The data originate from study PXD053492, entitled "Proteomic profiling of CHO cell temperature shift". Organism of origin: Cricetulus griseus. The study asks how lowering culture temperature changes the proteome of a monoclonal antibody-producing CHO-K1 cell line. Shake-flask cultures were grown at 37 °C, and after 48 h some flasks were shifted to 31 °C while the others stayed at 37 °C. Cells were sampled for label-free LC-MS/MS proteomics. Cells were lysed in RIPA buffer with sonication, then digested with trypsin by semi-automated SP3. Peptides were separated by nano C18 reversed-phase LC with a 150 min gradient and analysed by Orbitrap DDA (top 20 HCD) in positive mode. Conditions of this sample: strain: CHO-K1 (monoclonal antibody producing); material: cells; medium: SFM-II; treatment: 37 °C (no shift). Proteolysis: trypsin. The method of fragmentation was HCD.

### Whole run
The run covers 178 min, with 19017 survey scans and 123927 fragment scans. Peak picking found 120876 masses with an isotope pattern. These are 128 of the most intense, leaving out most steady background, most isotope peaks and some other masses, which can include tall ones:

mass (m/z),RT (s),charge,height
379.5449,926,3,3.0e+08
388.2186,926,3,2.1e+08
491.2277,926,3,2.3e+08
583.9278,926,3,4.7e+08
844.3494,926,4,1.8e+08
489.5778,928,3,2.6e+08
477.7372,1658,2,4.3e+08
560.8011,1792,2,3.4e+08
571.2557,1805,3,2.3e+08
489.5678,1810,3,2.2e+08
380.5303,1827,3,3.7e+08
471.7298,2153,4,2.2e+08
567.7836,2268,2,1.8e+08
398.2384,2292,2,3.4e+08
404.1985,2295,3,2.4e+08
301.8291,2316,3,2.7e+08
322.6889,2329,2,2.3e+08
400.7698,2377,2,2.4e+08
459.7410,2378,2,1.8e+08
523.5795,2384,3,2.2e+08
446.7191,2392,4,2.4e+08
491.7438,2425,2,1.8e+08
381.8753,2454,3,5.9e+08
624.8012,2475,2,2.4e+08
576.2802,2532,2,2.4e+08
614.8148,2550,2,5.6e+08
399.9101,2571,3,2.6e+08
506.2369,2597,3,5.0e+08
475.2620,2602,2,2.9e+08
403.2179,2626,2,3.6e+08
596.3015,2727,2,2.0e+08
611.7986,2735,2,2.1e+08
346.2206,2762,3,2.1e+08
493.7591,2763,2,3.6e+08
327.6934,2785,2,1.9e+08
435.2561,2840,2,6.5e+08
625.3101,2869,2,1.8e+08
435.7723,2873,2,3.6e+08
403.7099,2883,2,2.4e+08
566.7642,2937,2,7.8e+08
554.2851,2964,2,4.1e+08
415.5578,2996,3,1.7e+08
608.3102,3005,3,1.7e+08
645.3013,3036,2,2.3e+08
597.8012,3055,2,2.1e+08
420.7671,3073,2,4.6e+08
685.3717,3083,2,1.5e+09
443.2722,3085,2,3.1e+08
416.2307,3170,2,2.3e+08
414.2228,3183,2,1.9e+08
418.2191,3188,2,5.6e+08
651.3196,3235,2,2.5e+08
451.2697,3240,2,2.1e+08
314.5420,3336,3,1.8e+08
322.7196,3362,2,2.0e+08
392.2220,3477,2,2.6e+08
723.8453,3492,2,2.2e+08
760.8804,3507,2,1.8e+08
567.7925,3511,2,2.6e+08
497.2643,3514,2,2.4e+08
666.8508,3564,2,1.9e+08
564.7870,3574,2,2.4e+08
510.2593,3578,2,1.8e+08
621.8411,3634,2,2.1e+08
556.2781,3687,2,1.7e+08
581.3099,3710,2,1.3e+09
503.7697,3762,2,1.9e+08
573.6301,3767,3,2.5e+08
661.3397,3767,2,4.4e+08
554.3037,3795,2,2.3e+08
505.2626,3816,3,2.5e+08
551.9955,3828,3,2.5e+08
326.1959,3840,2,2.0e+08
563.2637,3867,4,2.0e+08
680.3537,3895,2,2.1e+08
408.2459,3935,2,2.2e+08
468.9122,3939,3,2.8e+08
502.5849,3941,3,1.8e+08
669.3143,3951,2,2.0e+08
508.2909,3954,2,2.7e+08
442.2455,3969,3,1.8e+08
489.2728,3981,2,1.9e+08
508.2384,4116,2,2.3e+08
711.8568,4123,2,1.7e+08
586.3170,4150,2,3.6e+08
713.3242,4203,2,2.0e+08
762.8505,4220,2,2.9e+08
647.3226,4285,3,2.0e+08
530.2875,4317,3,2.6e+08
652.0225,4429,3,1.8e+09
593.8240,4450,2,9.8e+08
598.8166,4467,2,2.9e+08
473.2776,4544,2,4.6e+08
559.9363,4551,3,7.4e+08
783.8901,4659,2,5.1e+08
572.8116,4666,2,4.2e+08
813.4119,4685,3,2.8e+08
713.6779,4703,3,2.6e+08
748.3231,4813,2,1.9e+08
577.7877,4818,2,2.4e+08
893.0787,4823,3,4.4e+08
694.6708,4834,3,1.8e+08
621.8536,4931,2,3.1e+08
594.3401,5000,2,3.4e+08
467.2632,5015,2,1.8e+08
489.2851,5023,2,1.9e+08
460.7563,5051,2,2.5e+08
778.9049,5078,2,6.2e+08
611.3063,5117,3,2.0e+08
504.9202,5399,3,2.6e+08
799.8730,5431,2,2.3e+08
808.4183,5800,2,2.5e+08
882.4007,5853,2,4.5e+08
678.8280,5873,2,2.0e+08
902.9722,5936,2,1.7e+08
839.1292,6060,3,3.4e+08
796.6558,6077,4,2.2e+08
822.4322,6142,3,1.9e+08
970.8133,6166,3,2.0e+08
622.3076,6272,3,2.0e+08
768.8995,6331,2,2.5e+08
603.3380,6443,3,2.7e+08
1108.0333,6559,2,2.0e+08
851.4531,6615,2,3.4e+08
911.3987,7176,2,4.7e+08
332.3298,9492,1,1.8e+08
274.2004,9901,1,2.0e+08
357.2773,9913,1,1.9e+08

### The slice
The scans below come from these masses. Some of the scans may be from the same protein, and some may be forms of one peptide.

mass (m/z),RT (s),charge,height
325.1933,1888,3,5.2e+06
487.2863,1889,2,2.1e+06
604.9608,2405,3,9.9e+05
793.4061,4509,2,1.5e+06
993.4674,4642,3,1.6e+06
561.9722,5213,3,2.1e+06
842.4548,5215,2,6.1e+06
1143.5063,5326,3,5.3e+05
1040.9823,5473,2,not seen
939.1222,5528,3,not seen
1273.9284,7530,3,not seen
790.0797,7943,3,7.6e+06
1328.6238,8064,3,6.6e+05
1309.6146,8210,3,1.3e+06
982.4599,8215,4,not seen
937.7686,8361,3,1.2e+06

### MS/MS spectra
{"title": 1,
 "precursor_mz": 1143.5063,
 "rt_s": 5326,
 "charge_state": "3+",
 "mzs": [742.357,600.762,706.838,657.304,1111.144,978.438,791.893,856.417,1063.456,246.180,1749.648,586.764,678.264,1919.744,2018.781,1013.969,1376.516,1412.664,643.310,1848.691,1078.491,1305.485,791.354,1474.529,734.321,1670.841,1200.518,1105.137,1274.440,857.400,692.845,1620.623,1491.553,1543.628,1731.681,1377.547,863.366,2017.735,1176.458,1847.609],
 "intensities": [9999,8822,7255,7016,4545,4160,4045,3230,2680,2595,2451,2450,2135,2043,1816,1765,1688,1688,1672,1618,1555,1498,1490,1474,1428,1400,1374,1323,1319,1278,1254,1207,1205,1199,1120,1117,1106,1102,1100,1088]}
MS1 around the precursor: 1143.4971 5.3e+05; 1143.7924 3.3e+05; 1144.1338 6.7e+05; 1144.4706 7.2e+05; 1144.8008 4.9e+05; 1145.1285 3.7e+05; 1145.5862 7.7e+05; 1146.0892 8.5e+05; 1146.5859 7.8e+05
Proposed sequence: no peptide assigned

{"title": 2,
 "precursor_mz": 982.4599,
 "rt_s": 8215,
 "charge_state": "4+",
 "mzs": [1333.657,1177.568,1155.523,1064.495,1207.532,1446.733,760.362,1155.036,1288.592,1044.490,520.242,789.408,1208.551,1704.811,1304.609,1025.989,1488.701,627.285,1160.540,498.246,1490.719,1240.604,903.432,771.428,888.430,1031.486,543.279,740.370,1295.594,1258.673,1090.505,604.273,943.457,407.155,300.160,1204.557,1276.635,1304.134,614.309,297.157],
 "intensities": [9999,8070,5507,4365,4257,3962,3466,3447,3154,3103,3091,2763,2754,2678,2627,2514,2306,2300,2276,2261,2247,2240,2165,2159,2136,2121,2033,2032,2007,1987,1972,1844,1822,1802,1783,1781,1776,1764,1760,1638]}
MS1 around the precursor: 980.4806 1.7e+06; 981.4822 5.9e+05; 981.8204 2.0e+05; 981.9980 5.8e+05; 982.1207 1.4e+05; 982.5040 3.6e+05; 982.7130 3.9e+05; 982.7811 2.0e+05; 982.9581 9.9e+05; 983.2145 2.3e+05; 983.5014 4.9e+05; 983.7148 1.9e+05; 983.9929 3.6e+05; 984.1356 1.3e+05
Proposed sequence: LGEVSVESENYIQAVEEFQACLSLQEQYLEAHDR
Estimated confidence: 0.99
Source protein: Nuclear autoantigenic sperm protein (Nasp, A0A9J7GQ45)
Ion assignments:
300.160  b3
407.155  internal ENY
498.246  y4
520.242  internal ENYI
627.285  y5
740.370  y6
888.430  y15^2+
903.432  y7
943.457  y16-18^2+
1025.989  y17^2+
1031.486  y8
1044.490  b10
1090.505  y18^2+
1155.036  y19^2+
1160.540  y9
1204.557  y20^2+
1207.532  b11
1288.592  y10
1295.594  y22-17^2+
1304.134  y22^2+
1488.701  y12
1490.719  y25-17^2+
1704.811  y14

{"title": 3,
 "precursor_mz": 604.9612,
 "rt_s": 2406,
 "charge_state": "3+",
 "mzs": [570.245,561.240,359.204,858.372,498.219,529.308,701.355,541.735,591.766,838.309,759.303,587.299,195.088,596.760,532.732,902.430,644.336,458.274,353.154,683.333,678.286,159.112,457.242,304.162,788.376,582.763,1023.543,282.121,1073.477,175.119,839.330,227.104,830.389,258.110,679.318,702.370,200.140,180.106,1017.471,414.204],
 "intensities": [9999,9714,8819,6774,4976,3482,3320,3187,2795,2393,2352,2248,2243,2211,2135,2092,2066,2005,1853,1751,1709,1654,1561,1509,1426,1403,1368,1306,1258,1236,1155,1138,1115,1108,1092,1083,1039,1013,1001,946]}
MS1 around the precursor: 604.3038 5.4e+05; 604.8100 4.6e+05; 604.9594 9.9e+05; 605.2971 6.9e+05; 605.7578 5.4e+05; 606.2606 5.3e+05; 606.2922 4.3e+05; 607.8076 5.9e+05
Proposed sequence: AKQEPELN(deam)GGSGDAVPSR
Estimated confidence: 0.98
Source protein: Nuclear autoantigenic sperm protein (Nasp, A0A9J7GQ45)
Ion assignments:
175.119  y1
180.106  y3^2+
200.140  b2
359.204  y3
414.204  y9-18^2+
457.242  b4
458.274  y4
529.308  y5
644.336  y6
683.333  b6
701.355  y7
788.376  y8
902.430  y10
1017.471  y11

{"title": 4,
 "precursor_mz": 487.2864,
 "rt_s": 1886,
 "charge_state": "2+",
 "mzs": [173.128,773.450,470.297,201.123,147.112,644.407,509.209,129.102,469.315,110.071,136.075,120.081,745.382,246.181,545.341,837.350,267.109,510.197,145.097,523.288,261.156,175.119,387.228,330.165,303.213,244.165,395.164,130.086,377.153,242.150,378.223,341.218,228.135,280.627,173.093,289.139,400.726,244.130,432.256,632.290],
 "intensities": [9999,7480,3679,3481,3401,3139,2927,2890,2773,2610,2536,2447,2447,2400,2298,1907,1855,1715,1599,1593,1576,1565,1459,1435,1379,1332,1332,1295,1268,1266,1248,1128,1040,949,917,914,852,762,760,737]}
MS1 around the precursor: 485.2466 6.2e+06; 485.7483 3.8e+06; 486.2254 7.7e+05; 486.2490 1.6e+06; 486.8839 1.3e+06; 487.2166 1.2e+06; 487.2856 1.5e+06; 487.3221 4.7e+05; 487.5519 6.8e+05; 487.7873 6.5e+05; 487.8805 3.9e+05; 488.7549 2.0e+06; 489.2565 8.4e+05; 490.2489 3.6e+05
Proposed sequence: SIEVIEKR
Estimated confidence: 0.99
Source protein: Nuclear autoantigenic sperm protein (Nasp, A0A9J7GQ45)
Ion assignments:
173.128  a2
175.119  y1
201.123  b2
303.213  y2
330.165  b3
378.223  y6-18^2+
387.228  y6^2+
432.256  y3
470.297  internal VIEK
545.341  y4
644.407  y5
773.450  y6

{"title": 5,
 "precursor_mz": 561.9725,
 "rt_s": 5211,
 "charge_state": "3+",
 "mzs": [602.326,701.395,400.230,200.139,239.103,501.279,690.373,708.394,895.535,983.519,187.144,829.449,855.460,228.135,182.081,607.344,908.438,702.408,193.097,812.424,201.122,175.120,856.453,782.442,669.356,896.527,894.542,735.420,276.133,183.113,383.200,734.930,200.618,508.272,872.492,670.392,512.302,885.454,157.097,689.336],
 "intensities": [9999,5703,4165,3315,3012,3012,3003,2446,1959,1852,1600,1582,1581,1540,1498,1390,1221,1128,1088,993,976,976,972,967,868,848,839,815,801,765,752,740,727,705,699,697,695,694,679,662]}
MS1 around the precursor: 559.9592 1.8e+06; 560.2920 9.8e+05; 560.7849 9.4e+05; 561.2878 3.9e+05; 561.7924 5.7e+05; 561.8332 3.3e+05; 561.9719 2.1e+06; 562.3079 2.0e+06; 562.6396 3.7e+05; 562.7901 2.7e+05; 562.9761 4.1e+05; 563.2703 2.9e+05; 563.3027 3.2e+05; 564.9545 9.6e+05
Proposed sequence: VPAPLETFQVTTPQR
Estimated confidence: 0.99
Source protein: Delta(14)-sterol reductase LBR (Lbr, G3GRA0)
Ion assignments:
175.120  y1
183.113  internal VT-18
200.139  internal QV-28
200.618  y3^2+
201.122  internal VT
228.135  internal QV
276.133  internal FQ
383.200  y3-17
400.230  y3
501.279  y4
602.326  y5
607.344  b6
690.373  b7-18
701.395  y6
708.394  b7
812.424  y7-17
829.449  y7
855.460  b8
983.519  b9

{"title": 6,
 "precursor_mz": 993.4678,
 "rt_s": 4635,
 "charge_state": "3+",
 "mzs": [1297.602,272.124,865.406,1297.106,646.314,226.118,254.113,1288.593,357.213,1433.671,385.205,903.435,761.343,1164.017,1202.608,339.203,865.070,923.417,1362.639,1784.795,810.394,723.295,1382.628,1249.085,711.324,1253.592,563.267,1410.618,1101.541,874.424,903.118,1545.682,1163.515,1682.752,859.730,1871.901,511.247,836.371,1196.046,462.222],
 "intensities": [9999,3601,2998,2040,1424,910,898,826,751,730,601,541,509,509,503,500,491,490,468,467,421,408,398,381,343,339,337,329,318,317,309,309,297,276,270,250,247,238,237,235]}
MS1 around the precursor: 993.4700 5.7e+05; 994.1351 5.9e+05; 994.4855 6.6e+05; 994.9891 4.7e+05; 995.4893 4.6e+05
Proposed sequence: EAAIPGLNEAEVTSGKTEQESLC(cam)TEEGK via the M+1 peak
Estimated confidence: 0.70
Alternatives: EAAIPGLN(deam)EAEVTSGKTEQESLC(cam)TEEGK [0.15]; something unlisted [0.15]
Source protein: Nuclear autoantigenic sperm protein (Nasp, A0A9J7GQ45)
Ion assignments (top candidate):
254.113  b3-18
272.124  b3
339.203  internal AIPG
357.213  a4
385.205  b4
462.222  y4
511.247  internal PGLNE
563.267  y5
723.295  y6
761.343  y13-17^2+
836.371  y7
923.417  y8
1163.515  y21^2+
1164.017  y21^2+ M+1
1288.593  y24-17^2+
1297.106  y24^2+
1297.602  y24^2+ M+1
1410.618  y12
1682.752  y15

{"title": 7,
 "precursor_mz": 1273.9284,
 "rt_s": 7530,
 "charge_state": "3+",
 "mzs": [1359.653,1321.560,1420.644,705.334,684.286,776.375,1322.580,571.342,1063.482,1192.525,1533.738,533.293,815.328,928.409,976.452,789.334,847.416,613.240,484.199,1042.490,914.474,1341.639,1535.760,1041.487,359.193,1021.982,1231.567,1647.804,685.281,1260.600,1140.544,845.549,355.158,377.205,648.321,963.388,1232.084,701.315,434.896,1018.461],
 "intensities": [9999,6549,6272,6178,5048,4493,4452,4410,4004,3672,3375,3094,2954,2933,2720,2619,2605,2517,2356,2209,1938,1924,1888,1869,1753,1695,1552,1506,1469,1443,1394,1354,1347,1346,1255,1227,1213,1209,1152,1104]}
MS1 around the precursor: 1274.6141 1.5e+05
Proposed sequence: DGSSVDEVKTELVPEQEEAMLLVEESEAAGDGVETK
Estimated confidence: 0.90
Source protein: Nuclear autoantigenic sperm protein (Nasp, A0A9J7GQ45)
Ion assignments:
355.158  internal PEQ
359.193  y3-18
377.205  y3
533.293  y5
648.321  y6
684.286  internal PEQEEA
705.334  y7
776.375  y8
789.334  b8
847.416  y9
976.452  y10
1018.461  b10
1021.982  b19^2+
1063.482  y11
1192.525  y12
1260.600  b12
1321.560  y13
1341.639  b13-18
1359.653  b13
1420.644  y14
1533.738  y15

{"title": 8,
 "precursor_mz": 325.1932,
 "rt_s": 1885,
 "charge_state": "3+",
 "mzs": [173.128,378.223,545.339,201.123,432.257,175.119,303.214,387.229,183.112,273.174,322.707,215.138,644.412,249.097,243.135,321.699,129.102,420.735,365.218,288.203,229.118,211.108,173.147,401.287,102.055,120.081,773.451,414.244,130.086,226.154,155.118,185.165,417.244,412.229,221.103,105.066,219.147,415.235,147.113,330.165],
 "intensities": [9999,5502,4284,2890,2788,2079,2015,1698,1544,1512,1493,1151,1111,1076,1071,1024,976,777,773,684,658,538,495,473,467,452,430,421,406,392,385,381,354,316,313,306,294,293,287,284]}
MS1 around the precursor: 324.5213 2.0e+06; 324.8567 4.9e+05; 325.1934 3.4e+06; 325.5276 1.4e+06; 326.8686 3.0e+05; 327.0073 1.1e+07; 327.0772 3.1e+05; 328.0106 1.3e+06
The same neutral mass as scan 4, at another charge and at about the same time. The peaks in common include that scan's b3, y1, y2, y3, y4, y5, y6 and y6^2+.
Proposed sequence: SIEVIEKR
Estimated confidence: 0.99
Source protein: Nuclear autoantigenic sperm protein (Nasp, A0A9J7GQ45)
Ion assignments:
102.055  imm. E
173.128  a2
175.119  y1
183.112  b2-18
201.123  b2
211.108  internal EV-18
215.138  internal IE-28
229.118  internal EV
243.135  internal IE
273.174  y4^2+
303.214  y2
322.707  y5^2+
330.165  b3
378.223  y6-18^2+
387.229  y6^2+
414.244  y3-18
432.257  y3
545.339  y4
644.412  y5
773.451  y6

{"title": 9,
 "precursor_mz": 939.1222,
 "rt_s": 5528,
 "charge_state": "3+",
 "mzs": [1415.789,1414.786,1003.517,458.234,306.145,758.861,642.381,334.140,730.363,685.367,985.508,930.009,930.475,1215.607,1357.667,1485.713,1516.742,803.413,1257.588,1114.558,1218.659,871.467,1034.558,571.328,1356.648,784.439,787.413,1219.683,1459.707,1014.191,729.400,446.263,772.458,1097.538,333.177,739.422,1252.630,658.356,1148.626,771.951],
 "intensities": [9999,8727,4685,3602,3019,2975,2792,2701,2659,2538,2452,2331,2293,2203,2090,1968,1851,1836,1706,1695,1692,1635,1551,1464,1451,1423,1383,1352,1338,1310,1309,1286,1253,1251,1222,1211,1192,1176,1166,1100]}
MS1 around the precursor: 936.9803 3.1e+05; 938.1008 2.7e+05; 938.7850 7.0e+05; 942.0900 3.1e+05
Proposed sequence: AAGLETVGHYEEVELTENSVNLGPER via the M+2 peak
Estimated confidence: 0.90
Source protein: Ribosomal protein S6 kinase beta-2 (Rps6kb2, G3I3Z8)
Ion assignments:
458.234  y4
571.328  y5
685.367  y6
784.439  y7
871.467  y8
985.508  y9
1097.538  y10-17
1114.558  y10
1215.607  y11
1257.588  b12
1356.648  b13
1485.713  b14

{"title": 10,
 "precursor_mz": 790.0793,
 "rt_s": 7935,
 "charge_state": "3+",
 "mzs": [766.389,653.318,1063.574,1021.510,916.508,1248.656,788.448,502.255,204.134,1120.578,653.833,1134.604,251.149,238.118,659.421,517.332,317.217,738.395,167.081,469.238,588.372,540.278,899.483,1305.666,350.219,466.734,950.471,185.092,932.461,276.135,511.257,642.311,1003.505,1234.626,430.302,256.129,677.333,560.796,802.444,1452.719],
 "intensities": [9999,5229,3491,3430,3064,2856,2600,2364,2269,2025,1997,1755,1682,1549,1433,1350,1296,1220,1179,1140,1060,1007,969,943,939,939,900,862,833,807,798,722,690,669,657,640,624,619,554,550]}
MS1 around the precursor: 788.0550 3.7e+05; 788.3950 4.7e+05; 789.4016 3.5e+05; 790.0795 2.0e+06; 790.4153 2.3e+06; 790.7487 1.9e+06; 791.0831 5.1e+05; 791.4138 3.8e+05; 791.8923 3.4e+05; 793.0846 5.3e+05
Proposed sequence: HLVMGDIPSAVNAFQEAASLLGK
Estimated confidence: 0.99
Source protein: Nuclear autoantigenic sperm protein (Nasp, A0A9J7GQ45)
Ion assignments:
167.081  internal PS-18
185.092  internal PS
204.134  y2
238.118  internal PSA-18
251.149  b2
256.129  internal PSA
276.135  internal FQ
317.217  y3
350.219  b3
430.302  y4
466.734  b9-18^2+
469.238  internal PSAVN
502.255  b10-18^2+
511.257  b10^2+
517.332  y5
540.278  internal PSAVNA
560.796  b11^2+
588.372  y6
738.395  a7
766.389  b7
788.448  y8
899.483  y9-17
916.508  y9
932.461  b9-18
950.471  b9
1003.505  b10-18
1021.510  b10
1063.574  y10
1120.578  b11
1134.604  y11
1234.626  b12
1248.656  y12
1305.666  b13
1452.719  b14

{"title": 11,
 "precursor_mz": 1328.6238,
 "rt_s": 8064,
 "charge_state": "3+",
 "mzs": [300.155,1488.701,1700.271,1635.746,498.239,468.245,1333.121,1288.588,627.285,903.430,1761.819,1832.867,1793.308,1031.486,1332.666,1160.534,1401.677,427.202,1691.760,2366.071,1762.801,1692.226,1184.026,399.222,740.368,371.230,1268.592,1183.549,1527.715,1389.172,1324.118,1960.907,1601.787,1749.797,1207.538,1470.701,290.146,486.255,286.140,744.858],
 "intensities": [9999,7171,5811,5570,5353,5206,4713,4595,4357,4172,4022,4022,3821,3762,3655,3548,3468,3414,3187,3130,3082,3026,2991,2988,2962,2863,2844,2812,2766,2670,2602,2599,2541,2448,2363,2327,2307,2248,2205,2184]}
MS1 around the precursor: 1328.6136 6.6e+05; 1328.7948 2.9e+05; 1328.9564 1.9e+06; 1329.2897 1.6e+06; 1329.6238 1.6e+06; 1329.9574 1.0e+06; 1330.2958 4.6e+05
Relative to scan 2, this peptide measures about 57.04 Da heavier. Recurring here: that scan's y4, y5, y6, y7, y8, y9, y10 and y12. Shifted by that mass, divided by the ion's charge: that scan's y14 to 1761.819, y19^2+ to 1183.549.
Proposed sequence: LGEVSVESENYIQAVEEFQAC(cam)LSLQEQYLEAHDR
Estimated confidence: 0.99
Source protein: Nuclear autoantigenic sperm protein (Nasp, A0A9J7GQ45)
Ion assignments:
286.140  internal GEV
290.146  y2
300.155  b3
371.230  a4
399.222  b4
427.202  y3
468.245  b5-18
486.255  b5
498.239  y4
627.285  y5
740.368  y6
744.858  y12^2+
903.430  y7
1031.486  y8
1160.534  y9
1183.549  y19^2+
1207.538  b11
1268.592  y21^2+
1288.588  y10
1324.118  y22-17^2+
1389.172  y23^2+
1401.677  y11
1470.701  y24^2+
1488.701  y12
1527.715  y25^2+
1601.787  y13
1635.746  y27^2+
1691.760  y28-17^2+
1700.271  y28^2+
1749.797  y29^2+
1761.819  y14
1793.308  y30^2+
1832.867  y15
1960.907  y16
2366.071  y19

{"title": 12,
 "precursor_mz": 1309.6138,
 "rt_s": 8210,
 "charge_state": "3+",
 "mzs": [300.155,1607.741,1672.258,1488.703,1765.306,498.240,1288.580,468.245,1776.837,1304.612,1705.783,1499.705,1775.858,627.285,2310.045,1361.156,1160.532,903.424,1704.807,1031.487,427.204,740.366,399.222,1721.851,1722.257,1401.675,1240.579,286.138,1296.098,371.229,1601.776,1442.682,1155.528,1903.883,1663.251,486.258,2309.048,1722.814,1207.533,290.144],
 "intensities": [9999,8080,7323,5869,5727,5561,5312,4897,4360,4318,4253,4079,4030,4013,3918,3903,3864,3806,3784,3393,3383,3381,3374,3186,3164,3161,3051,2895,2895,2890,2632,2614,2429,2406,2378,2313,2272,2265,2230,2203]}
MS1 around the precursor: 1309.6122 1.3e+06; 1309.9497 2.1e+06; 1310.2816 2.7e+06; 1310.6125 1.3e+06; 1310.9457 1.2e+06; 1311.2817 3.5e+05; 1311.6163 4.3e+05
The same neutral mass as scan 2, in a different charge state and at about the same time. Shared peaks include scan 2's y5, y6, y7, y8, y9, y10, y12 and y14.
Proposed sequence: LGEVSVESENYIQAVEEFQACLSLQEQYLEAHDR
Estimated confidence: 0.99
Source protein: Nuclear autoantigenic sperm protein (Nasp, A0A9J7GQ45)
Ion assignments:
286.138  internal GEV
290.144  y2
300.155  b3
371.229  a4
399.222  b4
427.204  y3
468.245  b5-18
486.258  b5
498.240  y4
627.285  y5
740.366  y6
903.424  y7
1031.487  y8
1160.532  y9
1207.533  b11
1288.580  y10
1401.675  y11
1488.703  y12
1601.776  y13
1663.251  y28-17^2+
1704.807  y14
1775.858  y15
1903.883  y16
2309.048  y19
2310.045  y19 M+1

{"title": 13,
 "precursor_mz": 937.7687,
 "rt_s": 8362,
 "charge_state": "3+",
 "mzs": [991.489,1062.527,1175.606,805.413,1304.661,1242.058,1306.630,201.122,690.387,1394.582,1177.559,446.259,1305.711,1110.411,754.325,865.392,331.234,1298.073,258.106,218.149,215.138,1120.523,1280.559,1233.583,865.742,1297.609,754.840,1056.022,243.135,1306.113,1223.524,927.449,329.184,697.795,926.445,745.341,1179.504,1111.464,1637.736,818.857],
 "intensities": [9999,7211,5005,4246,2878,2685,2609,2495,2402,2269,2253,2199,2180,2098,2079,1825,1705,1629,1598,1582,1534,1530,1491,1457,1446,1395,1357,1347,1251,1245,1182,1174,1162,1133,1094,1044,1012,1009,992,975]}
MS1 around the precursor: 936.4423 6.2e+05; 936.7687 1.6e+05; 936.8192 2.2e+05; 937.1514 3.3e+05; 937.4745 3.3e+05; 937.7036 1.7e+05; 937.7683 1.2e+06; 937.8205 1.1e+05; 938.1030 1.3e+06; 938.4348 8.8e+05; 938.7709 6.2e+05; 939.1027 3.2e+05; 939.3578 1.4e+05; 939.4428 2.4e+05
Proposed sequence: SLQENEEEEIGNLELAWDMLDLAK, carrying a sodium ion in place of a proton (+21.982 Da) at an undetermined site
Estimated confidence: 0.90
Source protein: Nuclear autoantigenic sperm protein (Nasp, A0A9J7GQ45)
Ion assignments:
201.122  b2
215.138  internal LE-28
218.149  y2
243.135  internal LE
329.184  b3
331.234  y3
446.259  y4
690.387  y6
805.413  y7
991.489  y8
1056.022  y18^2+
1062.527  y9
1110.411  b9
1120.523  y19^2+
1175.606  y10
1177.559  y20^2+
1223.524  b10
1242.058  y21^2+
1304.661  y11
1306.113  y22^2+
1394.582  b12

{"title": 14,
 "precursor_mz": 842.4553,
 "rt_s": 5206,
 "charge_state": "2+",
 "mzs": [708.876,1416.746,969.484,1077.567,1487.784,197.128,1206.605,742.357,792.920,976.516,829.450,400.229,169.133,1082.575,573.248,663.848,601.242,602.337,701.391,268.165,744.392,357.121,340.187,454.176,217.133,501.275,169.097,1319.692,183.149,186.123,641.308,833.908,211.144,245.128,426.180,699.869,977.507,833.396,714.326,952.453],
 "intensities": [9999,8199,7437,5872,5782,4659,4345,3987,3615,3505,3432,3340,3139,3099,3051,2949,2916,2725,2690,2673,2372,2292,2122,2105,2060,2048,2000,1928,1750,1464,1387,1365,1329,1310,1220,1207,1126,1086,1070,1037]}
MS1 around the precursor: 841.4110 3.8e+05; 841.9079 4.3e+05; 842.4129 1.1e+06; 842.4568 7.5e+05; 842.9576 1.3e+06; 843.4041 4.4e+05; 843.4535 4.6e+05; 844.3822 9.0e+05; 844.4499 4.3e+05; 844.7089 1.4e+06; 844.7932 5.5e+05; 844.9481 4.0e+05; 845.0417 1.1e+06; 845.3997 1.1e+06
Same neutral mass as scan 5, in a different charge state and at about the same time. The peaks in common include scan 5's y3, y4, y6 and y7.
Proposed sequence: VPAPLETFQVTTPQR
Estimated confidence: 0.99
Source protein: Delta(14)-sterol reductase LBR (Lbr, G3GRA0)
Ion assignments:
169.097  internal PA
169.133  a2
183.149  internal PL-28
197.128  b2
211.144  internal PL
268.165  b3
340.187  internal PLE
400.229  y3
501.275  y4
699.869  y12-18^2+
701.391  y6
708.876  y12^2+
744.392  y13^2+
792.920  y14^2+
829.450  y7
976.516  y8
1077.567  y9
1206.605  y10
1319.692  y11
1416.746  y12
1487.784  y13

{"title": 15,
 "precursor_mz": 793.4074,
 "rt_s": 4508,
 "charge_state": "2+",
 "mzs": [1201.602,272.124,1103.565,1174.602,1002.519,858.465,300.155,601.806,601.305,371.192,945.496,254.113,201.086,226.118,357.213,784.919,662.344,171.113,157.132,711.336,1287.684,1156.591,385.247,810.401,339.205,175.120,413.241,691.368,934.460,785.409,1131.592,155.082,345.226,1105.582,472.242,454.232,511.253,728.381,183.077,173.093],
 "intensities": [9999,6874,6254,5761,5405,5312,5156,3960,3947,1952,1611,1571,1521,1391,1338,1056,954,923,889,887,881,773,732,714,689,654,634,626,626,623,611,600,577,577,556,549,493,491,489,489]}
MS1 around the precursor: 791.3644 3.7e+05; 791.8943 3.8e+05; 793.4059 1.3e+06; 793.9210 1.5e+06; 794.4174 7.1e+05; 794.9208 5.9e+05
Proposed sequence: EAAIPGLNEAEVTSGK
Estimated confidence: 0.90
Source protein: Nuclear autoantigenic sperm protein (Nasp, A0A9J7GQ45)
Ion assignments:
173.093  a2
183.077  b2-18
201.086  b2
254.113  b3-18
272.124  b3
300.155  internal AEV
339.205  internal AIPG
511.253  internal PGLNE
601.305  y12^2+
601.806  y12^2+ M+1
691.368  y7
1201.602  y12

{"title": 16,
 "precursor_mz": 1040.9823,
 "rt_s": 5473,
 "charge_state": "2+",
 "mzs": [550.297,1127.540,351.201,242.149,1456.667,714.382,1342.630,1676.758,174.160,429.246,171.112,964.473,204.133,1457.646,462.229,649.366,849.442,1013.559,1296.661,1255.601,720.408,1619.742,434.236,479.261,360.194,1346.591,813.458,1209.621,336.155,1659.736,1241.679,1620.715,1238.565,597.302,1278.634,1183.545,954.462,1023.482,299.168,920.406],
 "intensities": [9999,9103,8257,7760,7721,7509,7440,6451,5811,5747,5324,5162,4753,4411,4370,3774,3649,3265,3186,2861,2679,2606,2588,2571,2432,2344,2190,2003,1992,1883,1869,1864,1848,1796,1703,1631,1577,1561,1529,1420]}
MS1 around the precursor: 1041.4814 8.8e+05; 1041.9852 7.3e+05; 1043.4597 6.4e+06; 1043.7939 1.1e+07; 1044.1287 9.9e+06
Proposed sequence: GLAYGYNSQYDEAVAQFGK
Estimated confidence: 0.99
Source protein: Nuclear autoantigenic sperm protein (Nasp, A0A9J7GQ45)
Ion assignments:
171.112  b2
204.133  y2
242.149  b3
351.201  y3
434.236  a5
462.229  b5
479.261  y4
550.297  y5
649.366  y6
720.408  y7
849.442  y8
920.406  y16^2+
964.473  y9
1127.540  y10
1238.565  y11-17
1255.601  y11
1342.630  y12
1456.667  y13
1619.742  y14
1659.736  y15-17
1676.758  y15

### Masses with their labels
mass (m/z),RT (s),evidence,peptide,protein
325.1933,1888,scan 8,SIEVIEKR,Nasp
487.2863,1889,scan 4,SIEVIEKR,Nasp
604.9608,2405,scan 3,AKQEPELN(deam)GGSGDAVPSR,Nasp
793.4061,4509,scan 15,EAAIPGLNEAEVTSGK,Nasp
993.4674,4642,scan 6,EAAIPGLNEAEVTSGKTEQESLC(cam)TEEGK via the M+1 peak (modification uncertain),Nasp
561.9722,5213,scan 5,VPAPLETFQVTTPQR,Lbr
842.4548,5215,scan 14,VPAPLETFQVTTPQR,Lbr
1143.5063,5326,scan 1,unlabelled,-
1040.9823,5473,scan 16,GLAYGYNSQYDEAVAQFGK,Nasp
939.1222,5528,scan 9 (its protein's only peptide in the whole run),AAGLETVGHYEEVELTENSVNLGPER via the M+2 peak,Rps6kb2 (rests on one peptide)
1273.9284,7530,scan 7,DGSSVDEVKTELVPEQEEAMLLVEESEAAGDGVETK,Nasp
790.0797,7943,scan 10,HLVMGDIPSAVNAFQEAASLLGK,Nasp
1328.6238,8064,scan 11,LGEVSVESENYIQAVEEFQAC(cam)LSLQEQYLEAHDR,Nasp
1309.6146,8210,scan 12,LGEVSVESENYIQAVEEFQACLSLQEQYLEAHDR,Nasp
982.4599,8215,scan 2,LGEVSVESENYIQAVEEFQACLSLQEQYLEAHDR,Nasp
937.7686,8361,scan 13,"SLQENEEEEIGNLELAWDMLDLAK and a sodium ion in place of a proton (+21.982 Da), position not fixed by the fragments",Nasp

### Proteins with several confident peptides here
- Scans 2, 3, 4, 6, 7, 8, 10, 11, 12, 13, 15 and 16: 9 peptides of Nuclear autoantigenic sperm protein (Nasp, A0A9J7GQ45). These scans cover residues 37-59, 197-224, 373-408, 469-492, 514-547, 557-583 and 701-718 of its 761 residues.